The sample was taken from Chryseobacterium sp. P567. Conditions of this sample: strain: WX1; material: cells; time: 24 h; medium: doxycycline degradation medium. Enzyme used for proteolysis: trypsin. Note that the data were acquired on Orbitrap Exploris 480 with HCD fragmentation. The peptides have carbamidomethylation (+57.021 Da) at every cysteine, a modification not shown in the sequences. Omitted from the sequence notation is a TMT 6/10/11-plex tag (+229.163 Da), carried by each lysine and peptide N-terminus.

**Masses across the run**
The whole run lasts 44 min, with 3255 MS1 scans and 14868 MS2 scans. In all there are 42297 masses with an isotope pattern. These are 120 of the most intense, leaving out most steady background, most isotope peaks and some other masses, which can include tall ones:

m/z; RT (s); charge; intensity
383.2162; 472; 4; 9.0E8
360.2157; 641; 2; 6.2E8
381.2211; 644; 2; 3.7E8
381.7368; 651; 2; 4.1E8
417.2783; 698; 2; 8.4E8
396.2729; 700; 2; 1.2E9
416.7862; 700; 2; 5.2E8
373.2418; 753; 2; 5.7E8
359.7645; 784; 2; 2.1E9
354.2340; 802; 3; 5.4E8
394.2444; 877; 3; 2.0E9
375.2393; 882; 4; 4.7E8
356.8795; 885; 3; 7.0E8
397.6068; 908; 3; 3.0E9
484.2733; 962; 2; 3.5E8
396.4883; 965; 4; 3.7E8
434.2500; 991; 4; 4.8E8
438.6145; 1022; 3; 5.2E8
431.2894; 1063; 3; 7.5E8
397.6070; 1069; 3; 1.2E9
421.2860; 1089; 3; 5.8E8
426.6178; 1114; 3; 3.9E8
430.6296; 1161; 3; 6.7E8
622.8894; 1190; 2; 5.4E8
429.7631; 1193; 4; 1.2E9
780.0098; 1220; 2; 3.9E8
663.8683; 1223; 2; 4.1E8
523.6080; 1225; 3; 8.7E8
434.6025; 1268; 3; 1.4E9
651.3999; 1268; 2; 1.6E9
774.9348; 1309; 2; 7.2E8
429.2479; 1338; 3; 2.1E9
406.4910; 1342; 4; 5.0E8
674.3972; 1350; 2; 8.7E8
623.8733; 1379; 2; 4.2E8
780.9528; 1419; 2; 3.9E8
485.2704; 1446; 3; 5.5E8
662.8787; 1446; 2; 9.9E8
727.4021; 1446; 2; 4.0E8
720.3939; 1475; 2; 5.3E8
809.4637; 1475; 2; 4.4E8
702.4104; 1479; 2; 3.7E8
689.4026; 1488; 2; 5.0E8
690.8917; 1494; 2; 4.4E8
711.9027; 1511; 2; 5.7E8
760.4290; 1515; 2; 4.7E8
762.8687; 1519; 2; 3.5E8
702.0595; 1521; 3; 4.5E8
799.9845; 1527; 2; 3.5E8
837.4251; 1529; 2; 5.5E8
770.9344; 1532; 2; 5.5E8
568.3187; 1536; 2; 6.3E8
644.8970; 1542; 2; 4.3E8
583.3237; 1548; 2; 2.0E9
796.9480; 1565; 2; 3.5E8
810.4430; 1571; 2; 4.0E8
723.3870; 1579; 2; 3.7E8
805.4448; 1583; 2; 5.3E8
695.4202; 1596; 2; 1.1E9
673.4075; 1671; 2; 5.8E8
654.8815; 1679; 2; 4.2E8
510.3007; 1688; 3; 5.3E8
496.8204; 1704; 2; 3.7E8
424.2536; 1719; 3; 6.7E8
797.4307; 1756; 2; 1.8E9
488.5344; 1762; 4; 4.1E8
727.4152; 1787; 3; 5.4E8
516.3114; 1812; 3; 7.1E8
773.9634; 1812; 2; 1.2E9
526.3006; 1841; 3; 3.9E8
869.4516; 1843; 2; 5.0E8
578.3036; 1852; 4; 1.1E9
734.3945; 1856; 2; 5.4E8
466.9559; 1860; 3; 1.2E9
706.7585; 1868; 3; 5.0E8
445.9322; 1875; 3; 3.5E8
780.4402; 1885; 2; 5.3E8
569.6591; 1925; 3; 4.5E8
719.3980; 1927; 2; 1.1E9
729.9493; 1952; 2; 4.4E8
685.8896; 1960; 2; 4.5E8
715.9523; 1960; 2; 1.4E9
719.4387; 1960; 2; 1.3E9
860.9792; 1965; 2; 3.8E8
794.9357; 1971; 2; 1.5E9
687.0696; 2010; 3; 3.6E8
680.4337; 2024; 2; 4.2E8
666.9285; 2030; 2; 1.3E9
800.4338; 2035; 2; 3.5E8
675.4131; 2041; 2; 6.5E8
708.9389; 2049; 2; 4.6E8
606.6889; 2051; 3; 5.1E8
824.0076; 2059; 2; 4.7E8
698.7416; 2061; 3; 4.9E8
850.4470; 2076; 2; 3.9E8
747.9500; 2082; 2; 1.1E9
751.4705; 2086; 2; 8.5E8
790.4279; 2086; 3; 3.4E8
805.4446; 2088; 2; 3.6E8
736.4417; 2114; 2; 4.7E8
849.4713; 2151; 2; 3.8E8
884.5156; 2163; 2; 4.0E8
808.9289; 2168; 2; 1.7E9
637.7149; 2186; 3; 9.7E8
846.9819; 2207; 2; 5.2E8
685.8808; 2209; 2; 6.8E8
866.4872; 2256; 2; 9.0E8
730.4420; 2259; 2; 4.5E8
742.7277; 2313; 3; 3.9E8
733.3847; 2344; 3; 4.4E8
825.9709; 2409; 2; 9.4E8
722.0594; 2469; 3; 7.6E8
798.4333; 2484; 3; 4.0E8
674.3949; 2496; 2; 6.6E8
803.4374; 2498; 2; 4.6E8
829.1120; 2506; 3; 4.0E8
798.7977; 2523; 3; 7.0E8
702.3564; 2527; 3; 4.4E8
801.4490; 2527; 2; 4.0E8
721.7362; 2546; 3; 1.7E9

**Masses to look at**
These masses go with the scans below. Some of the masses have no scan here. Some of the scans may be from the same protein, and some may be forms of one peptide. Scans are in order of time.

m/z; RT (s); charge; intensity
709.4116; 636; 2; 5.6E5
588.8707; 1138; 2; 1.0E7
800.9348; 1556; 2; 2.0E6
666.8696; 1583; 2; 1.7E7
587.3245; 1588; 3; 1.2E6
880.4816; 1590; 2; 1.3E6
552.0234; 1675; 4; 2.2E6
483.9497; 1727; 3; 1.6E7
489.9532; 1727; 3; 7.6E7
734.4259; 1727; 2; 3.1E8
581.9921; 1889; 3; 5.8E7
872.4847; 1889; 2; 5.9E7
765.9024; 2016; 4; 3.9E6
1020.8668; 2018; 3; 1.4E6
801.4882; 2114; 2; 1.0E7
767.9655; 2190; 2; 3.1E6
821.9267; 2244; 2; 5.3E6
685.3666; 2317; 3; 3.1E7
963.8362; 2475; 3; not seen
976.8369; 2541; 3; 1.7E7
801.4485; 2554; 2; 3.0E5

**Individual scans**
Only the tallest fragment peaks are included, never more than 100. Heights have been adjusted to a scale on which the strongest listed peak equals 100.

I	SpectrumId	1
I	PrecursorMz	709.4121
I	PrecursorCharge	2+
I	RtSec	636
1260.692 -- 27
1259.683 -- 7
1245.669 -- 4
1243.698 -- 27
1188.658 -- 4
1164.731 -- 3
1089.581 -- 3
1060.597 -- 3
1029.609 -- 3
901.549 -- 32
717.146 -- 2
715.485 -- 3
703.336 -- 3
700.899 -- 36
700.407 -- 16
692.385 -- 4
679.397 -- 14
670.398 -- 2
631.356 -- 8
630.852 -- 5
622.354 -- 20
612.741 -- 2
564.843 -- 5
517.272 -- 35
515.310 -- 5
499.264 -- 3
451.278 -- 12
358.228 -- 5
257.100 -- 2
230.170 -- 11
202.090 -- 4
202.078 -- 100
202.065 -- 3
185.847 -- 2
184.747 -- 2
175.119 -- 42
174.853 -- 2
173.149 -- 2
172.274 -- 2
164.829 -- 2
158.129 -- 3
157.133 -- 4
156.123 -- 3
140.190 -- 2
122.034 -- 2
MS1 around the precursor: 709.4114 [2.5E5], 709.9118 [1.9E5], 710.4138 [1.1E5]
Assigned peaks: {"y1": 175.119, "tag ion": 230.170, "b1": 358.228, "b4++": 451.278, "y4-H2O": 499.264, "b5++": 515.310, "y4": 517.272, "b6++": 564.843, "b7++": 622.354, "p-H2O++": 700.407, "p-NH3++": 700.899, "y6": 703.336, "b2": 715.485, "b4": 901.549, "b5": 1029.609, "y7": 1060.597, "b7": 1243.698}
Sequences that fit:
* QKADQVDR: 75%
* other: 25%
Protein: NH(3)-dependent NAD(+) synthetase (nadE, A0A411DJC9, Chryseobacterium indologenes), if the peptide is right

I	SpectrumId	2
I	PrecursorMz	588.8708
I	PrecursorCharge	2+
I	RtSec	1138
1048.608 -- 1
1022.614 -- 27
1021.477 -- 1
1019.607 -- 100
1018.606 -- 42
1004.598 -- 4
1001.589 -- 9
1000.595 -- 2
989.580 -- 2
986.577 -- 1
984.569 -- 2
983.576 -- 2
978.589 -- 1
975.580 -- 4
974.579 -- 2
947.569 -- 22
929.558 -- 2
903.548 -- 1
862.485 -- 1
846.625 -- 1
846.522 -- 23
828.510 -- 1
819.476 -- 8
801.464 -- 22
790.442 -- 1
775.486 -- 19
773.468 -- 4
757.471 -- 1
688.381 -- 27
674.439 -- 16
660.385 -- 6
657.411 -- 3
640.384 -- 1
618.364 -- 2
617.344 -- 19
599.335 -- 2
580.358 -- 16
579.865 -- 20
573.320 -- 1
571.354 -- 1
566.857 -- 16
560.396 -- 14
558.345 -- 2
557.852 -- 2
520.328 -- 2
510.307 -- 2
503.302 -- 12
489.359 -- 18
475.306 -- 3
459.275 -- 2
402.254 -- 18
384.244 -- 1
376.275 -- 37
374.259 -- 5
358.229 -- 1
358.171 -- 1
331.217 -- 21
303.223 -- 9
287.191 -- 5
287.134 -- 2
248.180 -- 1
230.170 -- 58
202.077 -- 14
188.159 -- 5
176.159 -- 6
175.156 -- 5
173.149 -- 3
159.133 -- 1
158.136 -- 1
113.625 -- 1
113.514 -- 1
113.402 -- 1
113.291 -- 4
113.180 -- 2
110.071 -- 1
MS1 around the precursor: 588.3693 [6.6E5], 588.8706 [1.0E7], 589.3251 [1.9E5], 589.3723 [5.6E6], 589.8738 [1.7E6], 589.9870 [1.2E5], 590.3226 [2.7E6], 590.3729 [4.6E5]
Assigned peaks: {"tag ion": 230.170, "internal-ATN": 287.134, "a1": 303.223, "b1": 331.217, "internal-ATNA": 358.171, "a2": 374.259, "y1": 376.275, "b2-H2O": 384.244, "b2": 402.254, "a3": 475.306, "y2": 489.359, "b3": 503.302, "y3": 560.396, "p-H2O++": 579.865, "p-NH3++": 580.358, "b4-H2O": 599.335, "b4": 617.344, "y4-NH3": 657.411, "a5": 660.385, "y4": 674.439, "b5": 688.381, "y5-H2O": 757.471, "a6": 773.468, "y5": 775.486, "b6": 801.464, "y6-H2O": 828.510, "y6": 846.522}
Sequences that fit:
* TATNALK: 99%
Protein: Elongation factor P (efp, A0A1Z3W3X7, Chryseobacterium indologenes)

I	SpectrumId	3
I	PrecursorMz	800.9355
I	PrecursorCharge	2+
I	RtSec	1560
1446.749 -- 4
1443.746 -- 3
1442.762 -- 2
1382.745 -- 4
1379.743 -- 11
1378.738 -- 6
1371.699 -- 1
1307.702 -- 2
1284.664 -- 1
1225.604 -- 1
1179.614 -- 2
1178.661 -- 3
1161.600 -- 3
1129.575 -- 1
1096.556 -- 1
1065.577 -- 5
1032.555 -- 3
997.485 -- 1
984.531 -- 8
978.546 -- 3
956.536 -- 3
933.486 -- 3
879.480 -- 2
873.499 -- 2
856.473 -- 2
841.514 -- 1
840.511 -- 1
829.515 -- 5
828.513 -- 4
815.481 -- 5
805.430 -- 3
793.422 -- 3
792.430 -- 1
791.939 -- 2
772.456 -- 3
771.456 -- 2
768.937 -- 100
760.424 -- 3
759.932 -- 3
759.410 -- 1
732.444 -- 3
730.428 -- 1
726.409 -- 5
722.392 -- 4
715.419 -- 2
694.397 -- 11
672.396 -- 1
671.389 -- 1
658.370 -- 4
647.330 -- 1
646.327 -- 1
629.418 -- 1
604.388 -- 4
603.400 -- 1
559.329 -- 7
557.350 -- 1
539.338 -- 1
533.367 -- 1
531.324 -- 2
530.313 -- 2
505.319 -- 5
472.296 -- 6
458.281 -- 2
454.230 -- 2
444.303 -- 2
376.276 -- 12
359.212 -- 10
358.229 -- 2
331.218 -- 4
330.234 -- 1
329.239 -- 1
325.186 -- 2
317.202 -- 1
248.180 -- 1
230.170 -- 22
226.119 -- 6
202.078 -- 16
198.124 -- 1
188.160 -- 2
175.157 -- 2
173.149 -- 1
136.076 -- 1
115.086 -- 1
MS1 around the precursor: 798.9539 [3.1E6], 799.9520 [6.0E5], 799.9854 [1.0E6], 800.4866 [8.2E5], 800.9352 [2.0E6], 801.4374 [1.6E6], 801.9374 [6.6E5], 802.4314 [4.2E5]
Assigned peaks: {"Y immonium": 136.076, "tag ion": 230.170, "a1": 331.218, "b1": 359.212, "y1": 376.276, "a2": 444.303, "b2": 472.296, "y2": 505.319, "b3": 559.329, "y3": 604.388, "a4": 694.397, "y4-NH3": 715.419, "b4": 722.392, "y4": 732.444, "p-CH4SO++": 768.937, "p-NH3++": 792.430, "b5-CH4SO": 805.430, "y5-CH4SO": 815.481, "y5": 879.480, "b6-CH4SO": 933.486, "y6-CH4SO": 978.546, "b6": 997.485, "b7-CH4SO": 1032.555, "y7-CH4SO": 1065.577, "b7": 1096.556, "y7": 1129.575, "b8-CH4SO": 1161.600, "y8-CH4SO": 1178.661, "b8": 1225.604}
Sequences that fit:
* ELSYM[+15.9949]QVEK: 99%
Protein: Transcription termination/antitermination protein NusG (nusG, A0A0N0ZW52, Chryseobacterium indologenes)

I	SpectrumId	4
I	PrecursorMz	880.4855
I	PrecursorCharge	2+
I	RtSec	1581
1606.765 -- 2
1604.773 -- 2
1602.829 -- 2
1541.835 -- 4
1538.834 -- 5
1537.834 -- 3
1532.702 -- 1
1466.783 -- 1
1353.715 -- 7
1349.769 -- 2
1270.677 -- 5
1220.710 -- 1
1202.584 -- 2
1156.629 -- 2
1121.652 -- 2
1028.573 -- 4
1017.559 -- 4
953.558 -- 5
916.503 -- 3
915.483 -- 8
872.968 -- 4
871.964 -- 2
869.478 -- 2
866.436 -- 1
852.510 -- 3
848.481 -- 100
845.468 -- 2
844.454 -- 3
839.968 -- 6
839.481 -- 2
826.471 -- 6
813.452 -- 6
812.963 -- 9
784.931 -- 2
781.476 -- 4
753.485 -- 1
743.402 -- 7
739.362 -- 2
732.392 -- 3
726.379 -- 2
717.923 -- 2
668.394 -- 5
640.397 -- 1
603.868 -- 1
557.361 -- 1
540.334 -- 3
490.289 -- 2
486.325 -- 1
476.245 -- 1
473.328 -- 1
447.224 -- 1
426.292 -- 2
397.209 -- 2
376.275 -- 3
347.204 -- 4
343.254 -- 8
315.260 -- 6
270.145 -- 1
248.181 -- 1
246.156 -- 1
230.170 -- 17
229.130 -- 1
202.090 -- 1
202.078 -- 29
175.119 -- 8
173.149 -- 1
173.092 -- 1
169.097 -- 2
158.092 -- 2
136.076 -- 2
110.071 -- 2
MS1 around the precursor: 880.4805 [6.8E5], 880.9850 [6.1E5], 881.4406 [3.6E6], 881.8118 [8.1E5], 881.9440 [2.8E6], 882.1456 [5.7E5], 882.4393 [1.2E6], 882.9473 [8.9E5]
Assigned peaks: {"y1-NH3": 158.092, "y1": 175.119, "y2-NH3": 229.130, "tag ion": 230.170, "y2": 246.156, "internal-ATP": 270.145, "a1": 315.260, "b1": 343.254, "y3": 347.204, "internal-PAVE": 397.209, "b2-CH4SO": 426.292, "y4": 476.245, "b2": 490.289, "b3-CH4SO": 540.334, "b4-CH4SO": 668.394, "y7-NH3": 726.379, "b4": 732.392, "y7": 743.402, "b5-CH4SO": 781.476, "y8": 844.454, "b5": 845.468, "p-CH4SO++": 848.481, "b6-CH4SO": 852.510, "p-NH3++": 871.964, "y9": 915.483, "b6": 916.503, "b7-CH4SO": 953.558, "b7": 1017.559, "y10": 1028.573, "b9-CH4SO": 1121.652, "y11": 1156.629, "y12": 1270.677, "b11-CH4SO": 1349.769, "y13-CH4SO": 1353.715}
Sequences that fit:
* LM[+15.9949]NQIATPAVETAR: 99%
Protein: M3 family peptidase (EU348_13950, A0A411DPH5, Chryseobacterium indologenes)

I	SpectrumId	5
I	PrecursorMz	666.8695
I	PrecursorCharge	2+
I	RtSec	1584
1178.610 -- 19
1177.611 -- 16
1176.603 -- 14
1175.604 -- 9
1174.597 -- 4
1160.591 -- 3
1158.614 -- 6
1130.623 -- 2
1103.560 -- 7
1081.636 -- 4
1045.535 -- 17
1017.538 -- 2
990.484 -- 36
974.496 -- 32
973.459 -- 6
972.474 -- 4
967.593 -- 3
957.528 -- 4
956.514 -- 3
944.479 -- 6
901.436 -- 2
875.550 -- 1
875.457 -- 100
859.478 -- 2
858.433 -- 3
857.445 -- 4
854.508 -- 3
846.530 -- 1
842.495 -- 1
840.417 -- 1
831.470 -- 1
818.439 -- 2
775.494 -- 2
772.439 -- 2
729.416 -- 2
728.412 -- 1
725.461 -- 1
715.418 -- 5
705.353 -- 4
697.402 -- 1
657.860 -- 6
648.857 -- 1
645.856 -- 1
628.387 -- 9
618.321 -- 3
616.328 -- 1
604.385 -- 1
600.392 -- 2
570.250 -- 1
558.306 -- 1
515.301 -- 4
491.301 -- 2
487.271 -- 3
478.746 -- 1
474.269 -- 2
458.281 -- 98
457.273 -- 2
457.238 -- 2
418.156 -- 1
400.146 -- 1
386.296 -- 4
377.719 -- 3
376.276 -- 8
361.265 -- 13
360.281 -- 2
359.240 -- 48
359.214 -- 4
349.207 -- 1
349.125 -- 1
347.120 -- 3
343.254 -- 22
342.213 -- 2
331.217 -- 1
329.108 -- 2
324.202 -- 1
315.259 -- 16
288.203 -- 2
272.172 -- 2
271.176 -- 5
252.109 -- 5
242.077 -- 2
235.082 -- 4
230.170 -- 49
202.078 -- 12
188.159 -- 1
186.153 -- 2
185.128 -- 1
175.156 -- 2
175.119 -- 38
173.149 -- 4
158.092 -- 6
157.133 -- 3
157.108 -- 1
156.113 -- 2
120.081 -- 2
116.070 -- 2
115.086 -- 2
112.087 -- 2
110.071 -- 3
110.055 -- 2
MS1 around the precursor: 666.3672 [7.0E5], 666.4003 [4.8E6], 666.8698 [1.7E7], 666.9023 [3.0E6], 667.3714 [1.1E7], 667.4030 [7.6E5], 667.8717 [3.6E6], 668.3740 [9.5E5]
Assigned peaks: {"R-NH3 immonium": 112.087, "y1-H2O": 157.108, "internal-AI-CO": 157.133, "y1-NH3": 158.092, "y1": 175.119, "internal-AI": 185.128, "tag ion": 230.170, "y2-NH3": 271.176, "y2": 288.203, "a1": 315.259, "y3-NH3": 342.213, "b1": 343.254, "internal-SGSD": 347.120, "y3": 359.240, "y4-NH3": 457.238, "b2": 458.281, "y4": 474.269, "b3": 515.301, "a4": 600.392, "y6": 618.321, "b4": 628.387, "p-H2O++": 657.860, "b5-H2O": 697.402, "y7": 705.353, "b5": 715.418, "b6": 772.439, "y8": 818.439, "y9-H2O": 857.445, "y9-NH3": 858.433, "b7": 859.478, "y9": 875.457, "y10-H2O": 972.474, "y10-NH3": 973.459, "b8": 974.496, "y10": 990.484, "a9": 1017.538, "b9": 1045.535, "a10": 1130.623, "b10": 1158.614}
Sequences that fit:
* LN[+0.9840]GLSGSDAIR: 99%
Protein: Uncharacterized protein (EU348_17630, A0A411DRA6, Chryseobacterium indologenes)

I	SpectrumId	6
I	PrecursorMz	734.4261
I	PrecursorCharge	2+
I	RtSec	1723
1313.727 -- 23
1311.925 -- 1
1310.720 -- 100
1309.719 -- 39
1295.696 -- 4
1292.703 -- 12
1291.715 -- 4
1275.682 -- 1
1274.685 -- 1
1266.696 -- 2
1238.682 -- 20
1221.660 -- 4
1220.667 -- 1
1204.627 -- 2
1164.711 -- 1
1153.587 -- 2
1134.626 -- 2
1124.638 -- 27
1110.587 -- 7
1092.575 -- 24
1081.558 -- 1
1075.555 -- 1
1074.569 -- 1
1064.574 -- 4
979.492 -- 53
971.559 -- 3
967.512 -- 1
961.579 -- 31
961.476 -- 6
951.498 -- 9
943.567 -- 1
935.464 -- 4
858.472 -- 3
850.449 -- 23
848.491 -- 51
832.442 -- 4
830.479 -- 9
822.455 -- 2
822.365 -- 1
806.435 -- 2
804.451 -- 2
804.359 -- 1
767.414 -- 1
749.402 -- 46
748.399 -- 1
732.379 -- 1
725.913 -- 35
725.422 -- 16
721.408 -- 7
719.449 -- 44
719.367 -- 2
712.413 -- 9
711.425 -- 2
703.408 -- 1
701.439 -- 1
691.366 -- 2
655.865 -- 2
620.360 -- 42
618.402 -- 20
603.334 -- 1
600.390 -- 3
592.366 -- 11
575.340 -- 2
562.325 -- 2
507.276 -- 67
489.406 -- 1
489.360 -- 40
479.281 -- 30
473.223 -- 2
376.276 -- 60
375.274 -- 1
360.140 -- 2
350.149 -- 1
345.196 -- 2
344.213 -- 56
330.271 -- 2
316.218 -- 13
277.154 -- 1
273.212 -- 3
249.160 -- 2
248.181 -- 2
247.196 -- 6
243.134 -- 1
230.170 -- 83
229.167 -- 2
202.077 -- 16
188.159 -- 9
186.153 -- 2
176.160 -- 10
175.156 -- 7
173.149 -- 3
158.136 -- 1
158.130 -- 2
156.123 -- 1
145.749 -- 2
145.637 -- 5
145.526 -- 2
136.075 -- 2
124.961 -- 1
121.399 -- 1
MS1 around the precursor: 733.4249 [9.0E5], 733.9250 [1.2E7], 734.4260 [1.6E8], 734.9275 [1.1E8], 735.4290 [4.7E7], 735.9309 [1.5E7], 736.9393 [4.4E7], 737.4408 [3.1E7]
Assigned peaks: {"Y immonium": 136.075, "tag ion": 230.170, "internal-IE": 243.134, "internal-YI-CO": 249.160, "internal-YI": 277.154, "a1": 316.218, "b1": 344.213, "internal-ETE": 360.140, "y1": 376.276, "internal-IETE": 473.223, "a2": 479.281, "y2": 489.360, "b2": 507.276, "a3": 592.366, "y3-H2O": 600.390, "b3-NH3": 603.334, "y3": 618.402, "b3": 620.360, "y4-H2O": 701.439, "y4": 719.449, "a4": 721.408, "p-H2O++": 725.422, "p-NH3++": 725.913, "b4-NH3": 732.379, "b4": 749.402, "a5": 822.455, "y5-H2O": 830.479, "b5-H2O": 832.442, "y5": 848.491, "b5": 850.449, "y6-H2O": 943.567, "a6": 951.498, "b6-H2O": 961.476, "y6": 961.579, "b6": 979.492, "a7": 1064.574, "b7-H2O": 1074.569, "b7-NH3": 1075.555, "b7": 1092.575, "y7": 1124.638}
Sequences that fit:
* NYIETEIK: 99%
Protein: Transcription termination/antitermination protein NusG (nusG, A0A0N0ZW52, Chryseobacterium indologenes)

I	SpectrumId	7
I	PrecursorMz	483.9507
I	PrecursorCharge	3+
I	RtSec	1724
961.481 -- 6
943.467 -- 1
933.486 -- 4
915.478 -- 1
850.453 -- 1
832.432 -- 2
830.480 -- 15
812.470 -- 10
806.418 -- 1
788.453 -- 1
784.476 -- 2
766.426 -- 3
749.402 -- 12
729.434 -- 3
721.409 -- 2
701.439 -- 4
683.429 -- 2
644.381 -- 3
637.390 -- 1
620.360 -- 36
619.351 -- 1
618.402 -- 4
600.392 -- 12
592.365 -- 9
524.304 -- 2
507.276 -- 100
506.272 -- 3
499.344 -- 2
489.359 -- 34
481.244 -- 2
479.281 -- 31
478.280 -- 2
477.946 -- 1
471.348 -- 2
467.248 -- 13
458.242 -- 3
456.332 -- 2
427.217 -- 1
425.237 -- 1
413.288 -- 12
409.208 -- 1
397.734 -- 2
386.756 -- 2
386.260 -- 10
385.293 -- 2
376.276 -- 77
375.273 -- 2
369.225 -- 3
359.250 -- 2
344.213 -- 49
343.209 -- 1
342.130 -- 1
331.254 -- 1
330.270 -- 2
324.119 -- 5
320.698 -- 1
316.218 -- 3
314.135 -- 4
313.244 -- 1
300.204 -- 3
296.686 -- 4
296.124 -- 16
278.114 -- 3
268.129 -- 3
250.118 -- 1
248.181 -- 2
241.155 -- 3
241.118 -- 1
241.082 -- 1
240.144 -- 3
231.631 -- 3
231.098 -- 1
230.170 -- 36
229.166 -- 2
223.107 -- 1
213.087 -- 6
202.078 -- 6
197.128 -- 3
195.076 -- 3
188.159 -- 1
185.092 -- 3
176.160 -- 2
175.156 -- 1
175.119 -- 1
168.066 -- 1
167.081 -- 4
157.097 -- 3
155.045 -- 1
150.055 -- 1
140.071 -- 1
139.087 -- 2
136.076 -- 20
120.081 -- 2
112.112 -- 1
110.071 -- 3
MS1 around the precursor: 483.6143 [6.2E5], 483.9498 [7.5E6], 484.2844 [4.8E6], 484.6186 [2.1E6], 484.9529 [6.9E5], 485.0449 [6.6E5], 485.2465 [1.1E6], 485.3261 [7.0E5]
Relative to scan 6, this peptide measures about 18.01 Da lighter. The peaks in common include that scan's b1, b2, b3, b4, y1, y2 and y3. Shifted by that mass: scan 6's b5 to 832.432, b6 to 961.481, y4 to 701.439, y5 to 830.480.
Assigned peaks: {"Y immonium": 136.076, "internal-ET[-18.0106]-CO": 185.092, "internal-ET[-18.0106]-H2O": 195.076, "internal-ET[-18.0106]": 213.087, "tag ion": 230.170, "a1": 316.218, "internal-ET[-18.0106]E-H2O": 324.119, "internal-ET[-18.0106]E": 342.130, "b1": 344.213, "y1-NH3": 359.250, "y1": 376.276, "y2-H2O": 471.348, "p-H2O+++": 477.946, "p-H2O+++ 13C": 478.280, "a2": 479.281, "y2": 489.359, "b2": 507.276, "a3": 592.365, "y3-H2O": 600.392, "y3": 618.402, "b3": 620.360, "y4-H2O": 683.429, "y4": 701.439, "a4": 721.409, "b4": 749.402, "y5-H2O": 812.470, "y5": 830.480, "b5": 832.432, "a6": 933.486, "b6-H2O": 943.467, "b6": 961.481}
Sequences that fit:
* NYIET[-18.0106]EIK: 60%
* NYIETE[-18.0106]IK: 30%
Same sequence; the site is what is uncertain.
Protein: Transcription termination/antitermination protein NusG (nusG, A0A0N0ZW52, Chryseobacterium indologenes)

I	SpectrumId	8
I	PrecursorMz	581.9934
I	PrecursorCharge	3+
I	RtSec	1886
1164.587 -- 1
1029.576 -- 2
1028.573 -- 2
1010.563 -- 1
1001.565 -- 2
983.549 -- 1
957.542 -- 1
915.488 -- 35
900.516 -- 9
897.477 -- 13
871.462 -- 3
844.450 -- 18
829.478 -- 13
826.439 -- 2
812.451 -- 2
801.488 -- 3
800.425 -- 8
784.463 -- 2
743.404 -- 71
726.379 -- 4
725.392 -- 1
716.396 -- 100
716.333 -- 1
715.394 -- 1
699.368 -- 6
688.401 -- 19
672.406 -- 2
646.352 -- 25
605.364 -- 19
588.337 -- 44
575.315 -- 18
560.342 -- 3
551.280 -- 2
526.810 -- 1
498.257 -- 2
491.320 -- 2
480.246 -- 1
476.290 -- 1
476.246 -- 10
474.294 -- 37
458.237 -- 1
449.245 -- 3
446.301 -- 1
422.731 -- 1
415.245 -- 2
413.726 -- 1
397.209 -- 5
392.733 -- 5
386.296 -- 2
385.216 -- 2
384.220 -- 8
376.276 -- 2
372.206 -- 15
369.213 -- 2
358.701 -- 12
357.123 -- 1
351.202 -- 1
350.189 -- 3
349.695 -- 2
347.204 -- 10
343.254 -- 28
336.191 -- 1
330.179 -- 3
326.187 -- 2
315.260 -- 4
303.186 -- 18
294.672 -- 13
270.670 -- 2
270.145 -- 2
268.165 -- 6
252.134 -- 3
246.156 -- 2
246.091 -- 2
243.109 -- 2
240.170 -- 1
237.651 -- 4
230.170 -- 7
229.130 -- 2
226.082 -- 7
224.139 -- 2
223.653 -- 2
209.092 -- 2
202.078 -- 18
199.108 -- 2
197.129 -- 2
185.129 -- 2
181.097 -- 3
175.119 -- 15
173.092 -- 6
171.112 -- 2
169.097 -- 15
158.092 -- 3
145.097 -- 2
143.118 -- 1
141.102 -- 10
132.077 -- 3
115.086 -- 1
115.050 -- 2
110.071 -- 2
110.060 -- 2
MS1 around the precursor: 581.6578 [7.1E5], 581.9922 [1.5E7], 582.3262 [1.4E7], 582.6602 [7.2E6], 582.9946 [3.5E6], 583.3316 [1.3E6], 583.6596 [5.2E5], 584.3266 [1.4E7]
Relative to scan 4, the neutral mass is about 16.00 Da lighter. Recurring here: scan 4's y1, y2, y3, y4, y7, y8, y9 and y10. Shifted by that mass: scan 4's b2 to 474.294, b4 to 716.396, b5 to 829.478, b6 to 900.516, b7 to 1001.565.
Assigned peaks: {"internal-PA-CO": 141.102, "internal-AV-CO": 143.118, "internal-AT-CO": 145.097, "y1-NH3": 158.092, "internal-PA": 169.097, "internal-AV": 171.112, "internal-AT": 173.092, "y1": 175.119, "internal-TP-H2O": 181.097, "internal-IA": 185.129, "internal-TP": 199.108, "y2-NH3": 229.130, "tag ion": 230.170, "internal-NQ": 243.109, "internal-MN": 246.091, "y2": 246.156, "internal-ATP-H2O": 252.134, "internal-PAV": 268.165, "internal-ATP": 270.145, "a1": 315.260, "y3-NH3": 330.179, "b1": 343.254, "y3": 347.204, "internal-TPAV": 369.213, "y7++": 372.206, "internal-PAVE": 397.209, "y8-H2O++": 413.726, "y8++": 422.731, "a2": 446.301, "y9-H2O++": 449.245, "y4-H2O": 458.237, "b2": 474.294, "y4": 476.246, "internal-PAVET": 498.257, "a3": 560.342, "y5": 575.315, "b3": 588.337, "y6": 646.352, "a4": 688.401, "b4-NH3": 699.368, "b4": 716.396, "y7-H2O": 725.392, "y7-NH3": 726.379, "y7": 743.404, "a5": 801.488, "b5-NH3": 812.451, "y8-H2O": 826.439, "b5": 829.478, "y8": 844.450, "y9-H2O": 897.477, "b6": 900.516, "y9": 915.488, "b7-H2O": 983.549, "b7": 1001.565, "y10-H2O": 1010.563, "y10": 1028.573, "y10 13C": 1029.576}
Sequences that fit:
* LMNQIATPAVETAR: 99%
Protein: M3 family peptidase (EU348_13950, A0A411DPH5, Chryseobacterium indologenes)

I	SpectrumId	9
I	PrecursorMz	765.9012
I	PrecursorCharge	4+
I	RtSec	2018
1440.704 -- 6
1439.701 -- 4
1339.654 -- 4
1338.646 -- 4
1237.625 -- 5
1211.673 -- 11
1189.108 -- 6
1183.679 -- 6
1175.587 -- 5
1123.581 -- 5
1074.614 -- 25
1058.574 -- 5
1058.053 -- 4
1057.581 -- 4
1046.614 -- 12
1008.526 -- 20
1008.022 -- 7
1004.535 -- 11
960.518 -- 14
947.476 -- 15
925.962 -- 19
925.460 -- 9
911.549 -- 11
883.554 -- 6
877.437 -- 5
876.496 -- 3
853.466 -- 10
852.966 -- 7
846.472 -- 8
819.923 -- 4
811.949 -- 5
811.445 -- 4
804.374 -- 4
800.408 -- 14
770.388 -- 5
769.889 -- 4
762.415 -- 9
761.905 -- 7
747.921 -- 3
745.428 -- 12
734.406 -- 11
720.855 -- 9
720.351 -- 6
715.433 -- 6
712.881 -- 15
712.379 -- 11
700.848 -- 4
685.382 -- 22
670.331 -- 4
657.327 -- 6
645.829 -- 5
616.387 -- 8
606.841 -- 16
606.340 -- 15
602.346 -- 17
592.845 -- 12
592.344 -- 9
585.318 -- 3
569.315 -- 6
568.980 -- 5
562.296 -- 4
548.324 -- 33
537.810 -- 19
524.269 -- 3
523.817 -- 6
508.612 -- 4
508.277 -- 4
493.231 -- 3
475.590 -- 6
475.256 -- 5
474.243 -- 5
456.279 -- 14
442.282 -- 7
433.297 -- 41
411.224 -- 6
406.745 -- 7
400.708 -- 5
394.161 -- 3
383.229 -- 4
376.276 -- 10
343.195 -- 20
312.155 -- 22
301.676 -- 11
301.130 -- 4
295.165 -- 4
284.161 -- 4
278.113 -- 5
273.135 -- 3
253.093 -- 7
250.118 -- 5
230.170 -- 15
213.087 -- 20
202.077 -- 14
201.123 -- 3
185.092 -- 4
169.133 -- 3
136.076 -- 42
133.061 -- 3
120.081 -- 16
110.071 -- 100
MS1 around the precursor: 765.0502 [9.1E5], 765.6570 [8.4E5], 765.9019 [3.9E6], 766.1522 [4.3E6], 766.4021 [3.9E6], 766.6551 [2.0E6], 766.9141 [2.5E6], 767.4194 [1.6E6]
Assigned peaks: {"H immonium": 110.071, "F immonium": 120.081, "Y immonium": 136.076, "internal-PD-CO": 185.092, "internal-VT": 201.123, "internal-PD": 213.087, "tag ion": 230.170, "internal-DH": 253.093, "internal-YH-CO": 273.135, "internal-YH": 301.130, "b3++": 301.676, "internal-PDV": 312.155, "y4++": 343.195, "y1": 376.276, "internal-TYE": 394.161, "y5++": 400.708, "b5++": 406.745, "internal-PDVV": 411.224, "y2": 433.297, "b6++": 456.279, "y6++": 474.243, "b10+++": 475.256, "b10+++ 13C": 475.590, "internal-VTYE": 493.231, "b11+++": 508.277, "b11+++ 13C": 508.612, "b7++": 537.810, "y3": 548.324, "b3-NH3": 585.318, "b3": 602.346, "b8++": 606.340, "b8++ 13C": 606.841, "y4": 685.382, "b10++": 712.379, "b10++ 13C": 712.881, "b4": 715.433, "y10++": 720.351, "y10++ 13C": 720.855, "y11++": 769.889, "y11++ 13C": 770.388, "y5": 800.408, "b12++": 811.445, "b12++ 13C": 811.949, "b13-H2O++": 852.966, "b13-NH3++": 853.466, "a6": 883.554, "b6": 911.549, "y14++": 925.460, "y6": 947.476, "b15++": 1008.022, "a7": 1046.614, "b7-NH3": 1057.581, "b7": 1074.614, "y8": 1175.587, "a8": 1183.679, "b8": 1211.673, "y9": 1338.646, "y9 13C": 1339.654, "y10": 1439.701, "y10 13C": 1440.704}
Sequences that fit:
* RTDLPVYHPDVVTYEVFDHDGK: 99%
Protein: M3 family peptidase (EU348_13950, A0A411DPH5, Chryseobacterium indologenes)

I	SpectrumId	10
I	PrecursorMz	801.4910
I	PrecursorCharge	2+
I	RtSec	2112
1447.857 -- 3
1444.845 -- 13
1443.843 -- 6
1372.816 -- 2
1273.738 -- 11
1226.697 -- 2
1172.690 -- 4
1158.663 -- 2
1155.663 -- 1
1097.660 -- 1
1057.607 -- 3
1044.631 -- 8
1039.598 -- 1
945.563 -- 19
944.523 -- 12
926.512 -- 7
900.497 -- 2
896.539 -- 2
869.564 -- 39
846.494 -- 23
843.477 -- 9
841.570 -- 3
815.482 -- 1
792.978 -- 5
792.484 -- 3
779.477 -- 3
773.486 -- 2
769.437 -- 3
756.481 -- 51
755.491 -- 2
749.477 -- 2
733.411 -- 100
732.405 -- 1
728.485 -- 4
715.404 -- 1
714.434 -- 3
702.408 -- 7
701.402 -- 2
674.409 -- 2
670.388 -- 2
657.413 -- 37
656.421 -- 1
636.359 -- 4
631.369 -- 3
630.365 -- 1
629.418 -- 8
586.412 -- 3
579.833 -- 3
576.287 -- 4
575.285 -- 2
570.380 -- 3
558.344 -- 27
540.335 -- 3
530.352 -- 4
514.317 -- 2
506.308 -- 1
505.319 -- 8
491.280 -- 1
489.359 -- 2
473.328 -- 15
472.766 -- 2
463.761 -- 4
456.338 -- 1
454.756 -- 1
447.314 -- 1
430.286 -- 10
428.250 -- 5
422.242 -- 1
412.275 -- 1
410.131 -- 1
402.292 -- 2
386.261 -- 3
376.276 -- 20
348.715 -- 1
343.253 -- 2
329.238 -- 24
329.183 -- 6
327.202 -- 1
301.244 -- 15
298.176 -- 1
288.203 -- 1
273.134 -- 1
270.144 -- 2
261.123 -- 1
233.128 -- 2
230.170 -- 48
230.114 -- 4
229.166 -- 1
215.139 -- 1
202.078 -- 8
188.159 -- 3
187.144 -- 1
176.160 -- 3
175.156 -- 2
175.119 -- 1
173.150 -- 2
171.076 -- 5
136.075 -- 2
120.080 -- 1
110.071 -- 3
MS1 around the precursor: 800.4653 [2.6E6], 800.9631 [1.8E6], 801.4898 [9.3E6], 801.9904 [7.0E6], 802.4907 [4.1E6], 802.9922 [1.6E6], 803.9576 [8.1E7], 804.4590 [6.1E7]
Assigned peaks: {"internal-TQ": 230.114, "tag ion": 230.170, "a1": 301.244, "internal-QVV": 327.202, "internal-TQV": 329.183, "b1": 329.238, "y1": 376.276, "a2": 402.292, "b2-H2O": 412.275, "internal-TQVV": 428.250, "b2": 430.286, "y2": 505.319, "a3": 530.352, "b3-H2O": 540.335, "b3": 558.344, "a4": 629.418, "y3": 636.359, "b4": 657.413, "y4-H2O": 715.404, "a5": 728.485, "y4": 733.411, "b5": 756.481, "p-H2O++": 792.484, "p-NH3++": 792.978, "a6": 841.570, "y5": 846.494, "b6": 869.564, "y6": 945.563, "y7": 1044.631, "b8": 1097.660, "y8-NH3": 1155.663, "y8": 1172.690, "b9": 1226.697, "y9": 1273.738}
Sequences that fit:
* VTQVVIPMEK: 99%
Protein: Transcription termination/antitermination protein NusG (nusG, A0A0N0ZW52, Chryseobacterium indologenes)

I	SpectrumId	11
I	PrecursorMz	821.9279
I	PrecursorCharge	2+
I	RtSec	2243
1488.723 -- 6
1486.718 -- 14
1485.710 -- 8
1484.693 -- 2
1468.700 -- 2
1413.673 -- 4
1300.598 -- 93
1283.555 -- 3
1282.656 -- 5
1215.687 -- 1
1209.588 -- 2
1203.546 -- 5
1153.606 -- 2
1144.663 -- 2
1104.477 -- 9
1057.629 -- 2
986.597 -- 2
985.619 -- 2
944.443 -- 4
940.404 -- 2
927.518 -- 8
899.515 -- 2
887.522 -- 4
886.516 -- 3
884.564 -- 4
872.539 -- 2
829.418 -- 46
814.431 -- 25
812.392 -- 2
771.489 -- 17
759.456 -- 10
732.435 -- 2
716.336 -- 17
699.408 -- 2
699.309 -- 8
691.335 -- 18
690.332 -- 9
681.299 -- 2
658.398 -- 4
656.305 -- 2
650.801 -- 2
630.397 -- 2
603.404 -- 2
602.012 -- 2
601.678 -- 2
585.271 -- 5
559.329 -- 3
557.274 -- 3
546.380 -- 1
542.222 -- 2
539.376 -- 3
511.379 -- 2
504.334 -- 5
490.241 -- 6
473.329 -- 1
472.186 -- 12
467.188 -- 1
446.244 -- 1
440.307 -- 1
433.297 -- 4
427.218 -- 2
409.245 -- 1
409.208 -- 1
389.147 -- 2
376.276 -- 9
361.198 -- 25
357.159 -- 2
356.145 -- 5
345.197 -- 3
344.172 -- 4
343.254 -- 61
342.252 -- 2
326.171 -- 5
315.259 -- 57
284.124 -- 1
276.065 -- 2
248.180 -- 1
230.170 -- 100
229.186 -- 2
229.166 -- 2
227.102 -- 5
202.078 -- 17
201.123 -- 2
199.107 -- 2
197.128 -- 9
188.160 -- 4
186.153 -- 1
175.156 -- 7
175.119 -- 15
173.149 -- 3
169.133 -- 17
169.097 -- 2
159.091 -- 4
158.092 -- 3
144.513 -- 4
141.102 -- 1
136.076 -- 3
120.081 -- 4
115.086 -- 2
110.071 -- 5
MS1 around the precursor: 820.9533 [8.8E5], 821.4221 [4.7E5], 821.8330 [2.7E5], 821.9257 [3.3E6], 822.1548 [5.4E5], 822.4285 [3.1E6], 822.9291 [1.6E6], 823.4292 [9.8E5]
Assigned peaks: {"y1-NH3": 158.092, "W immonium": 159.091, "internal-PV-CO": 169.133, "y1": 175.119, "internal-PV": 197.128, "internal-PE-CO": 199.107, "internal-PE": 227.102, "tag ion": 230.170, "internal-CD": 276.065, "a1": 315.259, "internal-DIP": 326.171, "b1": 343.254, "y2-NH3": 344.172, "internal-PEE": 356.145, "internal-PVC": 357.159, "y2": 361.198, "internal-CDI": 389.147, "b2": 440.307, "internal-PVCD": 472.186, "y3": 490.241, "a3": 511.379, "b3": 539.376, "internal-PEEW": 542.222, "internal-PVCDI": 585.271, "y10++": 650.801, "y5-NH3": 699.309, "b4": 699.408, "y5": 716.336, "y6-NH3": 812.392, "b5": 814.431, "y6": 829.418, "a6": 899.515, "b6": 927.518, "y7": 944.443, "y8": 1104.477, "b8": 1153.606, "y9": 1203.546, "b9": 1282.656, "y10": 1300.598}
Sequences that fit:
* IPVCDIPEEWR: 99%
Protein: NH(3)-dependent NAD(+) synthetase (nadE, A0A411DJC9, Chryseobacterium indologenes)

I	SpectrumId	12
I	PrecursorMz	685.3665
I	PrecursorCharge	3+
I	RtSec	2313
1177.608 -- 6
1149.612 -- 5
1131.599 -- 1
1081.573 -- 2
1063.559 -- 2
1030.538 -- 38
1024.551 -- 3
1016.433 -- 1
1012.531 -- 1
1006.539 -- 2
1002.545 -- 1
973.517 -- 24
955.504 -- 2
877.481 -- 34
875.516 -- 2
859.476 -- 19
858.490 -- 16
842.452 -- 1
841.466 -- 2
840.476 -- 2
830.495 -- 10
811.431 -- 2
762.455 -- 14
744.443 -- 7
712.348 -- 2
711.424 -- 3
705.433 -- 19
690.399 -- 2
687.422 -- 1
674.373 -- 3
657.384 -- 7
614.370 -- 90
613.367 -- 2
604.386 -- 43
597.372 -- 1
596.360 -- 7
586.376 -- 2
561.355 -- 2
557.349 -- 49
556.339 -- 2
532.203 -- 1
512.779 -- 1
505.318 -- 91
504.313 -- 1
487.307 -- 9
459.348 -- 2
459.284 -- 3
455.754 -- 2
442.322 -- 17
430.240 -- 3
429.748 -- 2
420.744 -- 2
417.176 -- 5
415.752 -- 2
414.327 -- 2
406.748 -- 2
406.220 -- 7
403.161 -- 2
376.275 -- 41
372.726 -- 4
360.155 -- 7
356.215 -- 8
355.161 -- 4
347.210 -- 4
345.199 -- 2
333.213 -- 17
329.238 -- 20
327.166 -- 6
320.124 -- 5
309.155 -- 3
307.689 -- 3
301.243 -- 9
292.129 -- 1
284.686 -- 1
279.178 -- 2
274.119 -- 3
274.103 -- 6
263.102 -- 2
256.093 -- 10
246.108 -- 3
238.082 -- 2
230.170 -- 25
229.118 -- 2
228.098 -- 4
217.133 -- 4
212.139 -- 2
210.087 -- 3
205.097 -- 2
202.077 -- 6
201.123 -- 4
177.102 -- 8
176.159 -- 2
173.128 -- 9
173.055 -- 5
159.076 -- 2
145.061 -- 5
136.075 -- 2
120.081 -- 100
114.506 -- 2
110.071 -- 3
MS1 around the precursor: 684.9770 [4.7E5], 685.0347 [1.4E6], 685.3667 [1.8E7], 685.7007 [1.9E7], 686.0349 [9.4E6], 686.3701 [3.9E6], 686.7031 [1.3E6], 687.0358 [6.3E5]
Assigned peaks: {"F immonium": 120.081, "internal-DG-CO": 145.061, "internal-GT": 159.076, "internal-DG": 173.055, "internal-TV-CO": 173.128, "internal-GF-CO": 177.102, "internal-TV": 201.123, "internal-GF": 205.097, "internal-ID": 229.118, "tag ion": 230.170, "internal-N[+0.9840]GT-H2O": 256.093, "internal-FN[+0.9840]": 263.102, "internal-N[+0.9840]GT": 274.103, "a1": 301.243, "internal-FN[+0.9840]G": 320.124, "b1": 329.238, "internal-PFN[+0.9840]": 360.155, "y5-H2O++": 372.726, "y1": 376.275, "a2": 414.327, "internal-DGPF": 417.176, "y6-H2O++": 430.240, "b2": 442.322, "y2-H2O": 487.307, "y2": 505.318, "y7++": 512.779, "b3": 557.349, "y3-H2O": 586.376, "b4-H2O": 596.360, "y3": 604.386, "b4": 614.370, "y4-H2O": 687.422, "y4": 705.433, "b5": 711.424, "y11-NH3++": 712.348, "y5-H2O": 744.443, "y5": 762.455, "a6": 830.495, "b6-H2O": 840.476, "b6": 858.490, "y6-H2O": 859.476, "y6": 877.481, "b7-H2O": 955.504, "b7": 973.517, "a8": 1002.545, "y7-H2O": 1006.539, "b8-H2O": 1012.531, "y7": 1024.551, "b8": 1030.538, "y8-H2O": 1063.559, "y8": 1081.573, "a9": 1149.612, "b9": 1177.608}
Sequences that fit:
* VIDGPFN[+0.9840]GFN[+0.9840]GTVEK: 98%
Protein: Transcription termination/antitermination protein NusG (nusG, A0A0N0ZW52, Chryseobacterium indologenes)

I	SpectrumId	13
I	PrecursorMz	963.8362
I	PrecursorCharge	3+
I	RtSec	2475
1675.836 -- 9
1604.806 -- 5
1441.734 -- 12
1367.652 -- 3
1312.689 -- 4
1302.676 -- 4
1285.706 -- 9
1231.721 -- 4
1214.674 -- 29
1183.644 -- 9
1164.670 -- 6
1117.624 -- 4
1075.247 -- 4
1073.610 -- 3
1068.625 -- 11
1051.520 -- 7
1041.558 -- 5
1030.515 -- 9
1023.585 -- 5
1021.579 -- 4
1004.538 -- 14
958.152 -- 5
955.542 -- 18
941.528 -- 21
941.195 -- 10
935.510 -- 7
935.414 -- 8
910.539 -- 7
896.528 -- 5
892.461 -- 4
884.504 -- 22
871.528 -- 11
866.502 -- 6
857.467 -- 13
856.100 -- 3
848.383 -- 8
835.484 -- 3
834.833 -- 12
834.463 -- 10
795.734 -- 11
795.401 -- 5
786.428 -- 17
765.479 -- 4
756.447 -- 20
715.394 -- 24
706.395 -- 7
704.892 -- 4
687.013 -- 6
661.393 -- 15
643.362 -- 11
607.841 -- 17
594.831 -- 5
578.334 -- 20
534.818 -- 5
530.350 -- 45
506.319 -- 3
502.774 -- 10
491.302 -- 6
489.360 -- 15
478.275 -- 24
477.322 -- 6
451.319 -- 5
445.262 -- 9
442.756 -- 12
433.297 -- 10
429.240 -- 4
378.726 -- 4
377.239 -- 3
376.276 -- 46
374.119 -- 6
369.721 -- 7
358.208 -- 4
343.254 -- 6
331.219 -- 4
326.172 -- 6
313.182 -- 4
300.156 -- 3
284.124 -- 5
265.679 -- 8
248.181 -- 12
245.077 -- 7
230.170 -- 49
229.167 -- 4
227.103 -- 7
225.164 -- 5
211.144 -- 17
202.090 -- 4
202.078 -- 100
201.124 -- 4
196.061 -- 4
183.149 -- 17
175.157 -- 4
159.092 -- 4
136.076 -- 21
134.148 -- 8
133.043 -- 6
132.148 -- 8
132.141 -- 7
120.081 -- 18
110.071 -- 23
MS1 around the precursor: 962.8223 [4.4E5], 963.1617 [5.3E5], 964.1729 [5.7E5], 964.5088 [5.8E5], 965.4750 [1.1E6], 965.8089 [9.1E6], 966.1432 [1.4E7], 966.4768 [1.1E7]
Assigned peaks: {"H immonium": 110.071, "F immonium": 120.081, "Y immonium": 136.076, "tag ion": 230.170, "internal-ALD": 300.156, "b1": 331.219, "internal-DEE": 374.119, "y1": 376.276, "y6++": 429.240, "b2": 445.262, "y2": 491.302, "y7++": 502.774, "y3": 578.334, "y9++": 607.841, "b4": 643.362, "y4": 715.394, "b5": 756.447, "y5": 786.428, "y6": 857.467, "b6-H2O": 866.502, "b6": 884.504, "b7": 955.542, "p-NH3+++": 958.152, "y7": 1004.538, "b8": 1068.625, "y8": 1117.624, "b9": 1183.644, "y9": 1214.674, "y10": 1285.706, "b10": 1312.689, "b11": 1441.734, "b12": 1604.806, "b13": 1675.836}
Sequences that fit:
* TNPTLQALDEEYAPIFAAHSDK: 99%
Protein: M3 family peptidase (EU348_13950, A0A411DPH5, Chryseobacterium indologenes)

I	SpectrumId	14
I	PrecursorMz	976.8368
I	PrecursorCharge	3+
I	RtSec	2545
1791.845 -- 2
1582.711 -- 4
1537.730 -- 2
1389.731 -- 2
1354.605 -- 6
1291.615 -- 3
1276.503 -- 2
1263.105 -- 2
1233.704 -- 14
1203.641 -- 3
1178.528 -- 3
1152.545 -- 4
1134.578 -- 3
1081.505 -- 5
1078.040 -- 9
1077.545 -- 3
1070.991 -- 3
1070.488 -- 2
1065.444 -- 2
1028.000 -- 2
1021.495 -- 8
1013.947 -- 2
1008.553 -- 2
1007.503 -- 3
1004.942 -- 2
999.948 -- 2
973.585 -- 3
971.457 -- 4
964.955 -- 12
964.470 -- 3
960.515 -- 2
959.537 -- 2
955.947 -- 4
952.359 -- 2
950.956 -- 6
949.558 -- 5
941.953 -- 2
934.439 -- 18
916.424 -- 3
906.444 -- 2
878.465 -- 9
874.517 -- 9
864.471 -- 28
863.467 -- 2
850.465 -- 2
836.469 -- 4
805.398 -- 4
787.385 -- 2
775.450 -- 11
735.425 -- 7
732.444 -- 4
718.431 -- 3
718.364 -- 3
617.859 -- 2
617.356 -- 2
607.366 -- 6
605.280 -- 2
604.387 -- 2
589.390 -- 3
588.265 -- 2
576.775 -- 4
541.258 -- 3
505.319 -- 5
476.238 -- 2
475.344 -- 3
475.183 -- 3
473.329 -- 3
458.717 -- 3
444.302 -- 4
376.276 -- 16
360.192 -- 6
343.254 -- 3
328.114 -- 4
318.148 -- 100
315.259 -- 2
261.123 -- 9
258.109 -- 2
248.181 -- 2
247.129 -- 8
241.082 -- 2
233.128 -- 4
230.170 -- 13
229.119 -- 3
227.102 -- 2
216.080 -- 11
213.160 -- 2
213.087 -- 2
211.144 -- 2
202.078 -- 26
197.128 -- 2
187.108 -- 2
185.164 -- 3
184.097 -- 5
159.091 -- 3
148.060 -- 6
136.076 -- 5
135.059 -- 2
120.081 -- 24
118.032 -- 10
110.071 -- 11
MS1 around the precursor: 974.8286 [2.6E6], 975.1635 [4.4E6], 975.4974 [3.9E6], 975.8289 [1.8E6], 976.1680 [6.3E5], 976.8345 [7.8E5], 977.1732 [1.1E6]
Assigned peaks: {"F immonium": 120.081, "Y immonium": 136.076, "tag ion": 230.170, "internal-PYV": 360.192, "y1": 376.276, "y2": 475.344, "b2": 476.238, "y3": 589.390, "b3": 605.280, "y9++": 617.356, "y9++ 13C": 617.859, "b4": 718.364, "y4": 718.431, "y5": 775.450, "b5-H2O": 787.385, "b5": 805.398, "y13-H2O++": 836.469, "y6": 874.517, "a6": 906.444, "b6-H2O": 916.424, "b6": 934.439, "y7": 973.585, "b7": 1081.505, "b8": 1152.545, "y9": 1233.704, "b10": 1354.605, "b12": 1582.711}
Sequences that fit:
* MDELSEFASDVEIPYVVGENVK: 99%
Protein: Transcription termination/antitermination protein NusG (nusG, A0A0N0ZW52, Chryseobacterium indologenes)

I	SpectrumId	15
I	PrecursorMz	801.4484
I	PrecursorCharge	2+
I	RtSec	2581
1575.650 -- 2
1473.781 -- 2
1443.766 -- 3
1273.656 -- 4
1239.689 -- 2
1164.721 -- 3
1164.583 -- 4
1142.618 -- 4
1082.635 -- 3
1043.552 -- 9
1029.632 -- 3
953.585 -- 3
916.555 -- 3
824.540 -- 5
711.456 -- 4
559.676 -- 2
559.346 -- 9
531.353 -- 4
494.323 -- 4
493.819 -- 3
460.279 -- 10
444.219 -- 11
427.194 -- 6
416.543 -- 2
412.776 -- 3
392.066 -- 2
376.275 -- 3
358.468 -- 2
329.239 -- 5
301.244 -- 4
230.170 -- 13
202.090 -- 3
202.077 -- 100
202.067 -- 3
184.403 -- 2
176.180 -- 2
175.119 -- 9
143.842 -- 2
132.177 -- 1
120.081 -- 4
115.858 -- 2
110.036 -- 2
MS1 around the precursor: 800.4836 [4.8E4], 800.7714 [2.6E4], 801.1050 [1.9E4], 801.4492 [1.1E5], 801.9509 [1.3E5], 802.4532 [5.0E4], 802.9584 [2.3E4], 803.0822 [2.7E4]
Assigned peaks: {"F immonium": 120.081, "y1": 175.119, "tag ion": 230.170, "a1": 301.244, "b1": 329.239, "y4-NH3": 427.194, "y4": 444.219, "b2": 460.279, "a3": 531.353, "b3": 559.346, "b6": 916.555, "b7": 1029.632, "y9": 1043.552, "y10": 1142.618, "y11": 1273.656}
Sequences that fit:
* VMVPLFIEPGDR: 99%
Protein: Elongation factor P (efp, A0A1Z3W3X7, Chryseobacterium indologenes)

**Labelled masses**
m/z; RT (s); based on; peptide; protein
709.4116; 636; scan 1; QKADQVDR (uncertain); nadE, if the peptide is right
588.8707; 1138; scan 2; TATNALK; efp
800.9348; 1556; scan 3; ELSYM[+15.9949]QVEK; nusG
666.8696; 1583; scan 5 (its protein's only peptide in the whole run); LN[+0.9840]GLSGSDAIR; Uncharacterized protein (A0A411DRA6) (rests on one peptide)
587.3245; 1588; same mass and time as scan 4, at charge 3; LM[+15.9949]NQIATPAVETAR; M3 family peptidase (A0A411DPH5)
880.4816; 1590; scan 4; LM[+15.9949]NQIATPAVETAR; M3 family peptidase (A0A411DPH5)
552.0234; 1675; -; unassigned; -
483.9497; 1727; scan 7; NYIET[-18.0106]EIK (site uncertain); nusG
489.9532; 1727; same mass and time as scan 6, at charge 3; NYIETEIK; nusG
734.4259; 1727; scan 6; NYIETEIK; nusG
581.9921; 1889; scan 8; LMNQIATPAVETAR; M3 family peptidase (A0A411DPH5)
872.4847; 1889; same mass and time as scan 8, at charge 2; LMNQIATPAVETAR; M3 family peptidase (A0A411DPH5)
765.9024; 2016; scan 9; RTDLPVYHPDVVTYEVFDHDGK; M3 family peptidase (A0A411DPH5)
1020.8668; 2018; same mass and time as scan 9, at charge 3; RTDLPVYHPDVVTYEVFDHDGK; M3 family peptidase (A0A411DPH5)
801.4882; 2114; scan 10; VTQVVIPMEK; nusG
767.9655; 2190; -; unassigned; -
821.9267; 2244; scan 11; IPVCDIPEEWR; nadE
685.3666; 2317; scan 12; VIDGPFN[+0.9840]GFN[+0.9840]GTVEK; nusG
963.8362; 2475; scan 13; TNPTLQALDEEYAPIFAAHSDK; M3 family peptidase (A0A411DPH5)
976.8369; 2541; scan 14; MDELSEFASDVEIPYVVGENVK; nusG
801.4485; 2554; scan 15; VMVPLFIEPGDR; efp

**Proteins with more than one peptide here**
- Scans 2 and 15: 2 peptides of Elongation factor P (efp, A0A1Z3W3X7, Chryseobacterium indologenes). These scans cover residues 145-151 and 161-172 of its 188 residues.
- Scans 3, 6, 7, 10, 12 and 14: 5 peptides of Transcription termination/antitermination protein NusG (nusG, A0A0N0ZW52, Chryseobacterium indologenes). These scans cover residues 21-28, 36-45, 113-149 and 171-179 of its 180 residues.
- Scans 4, 8, 9 and 13: 3 peptides of M3 family peptidase (EU348_13950, A0A411DPH5, Chryseobacterium indologenes). These scans cover residues 120-141, 332-345 and 417-438 of its 713 residues.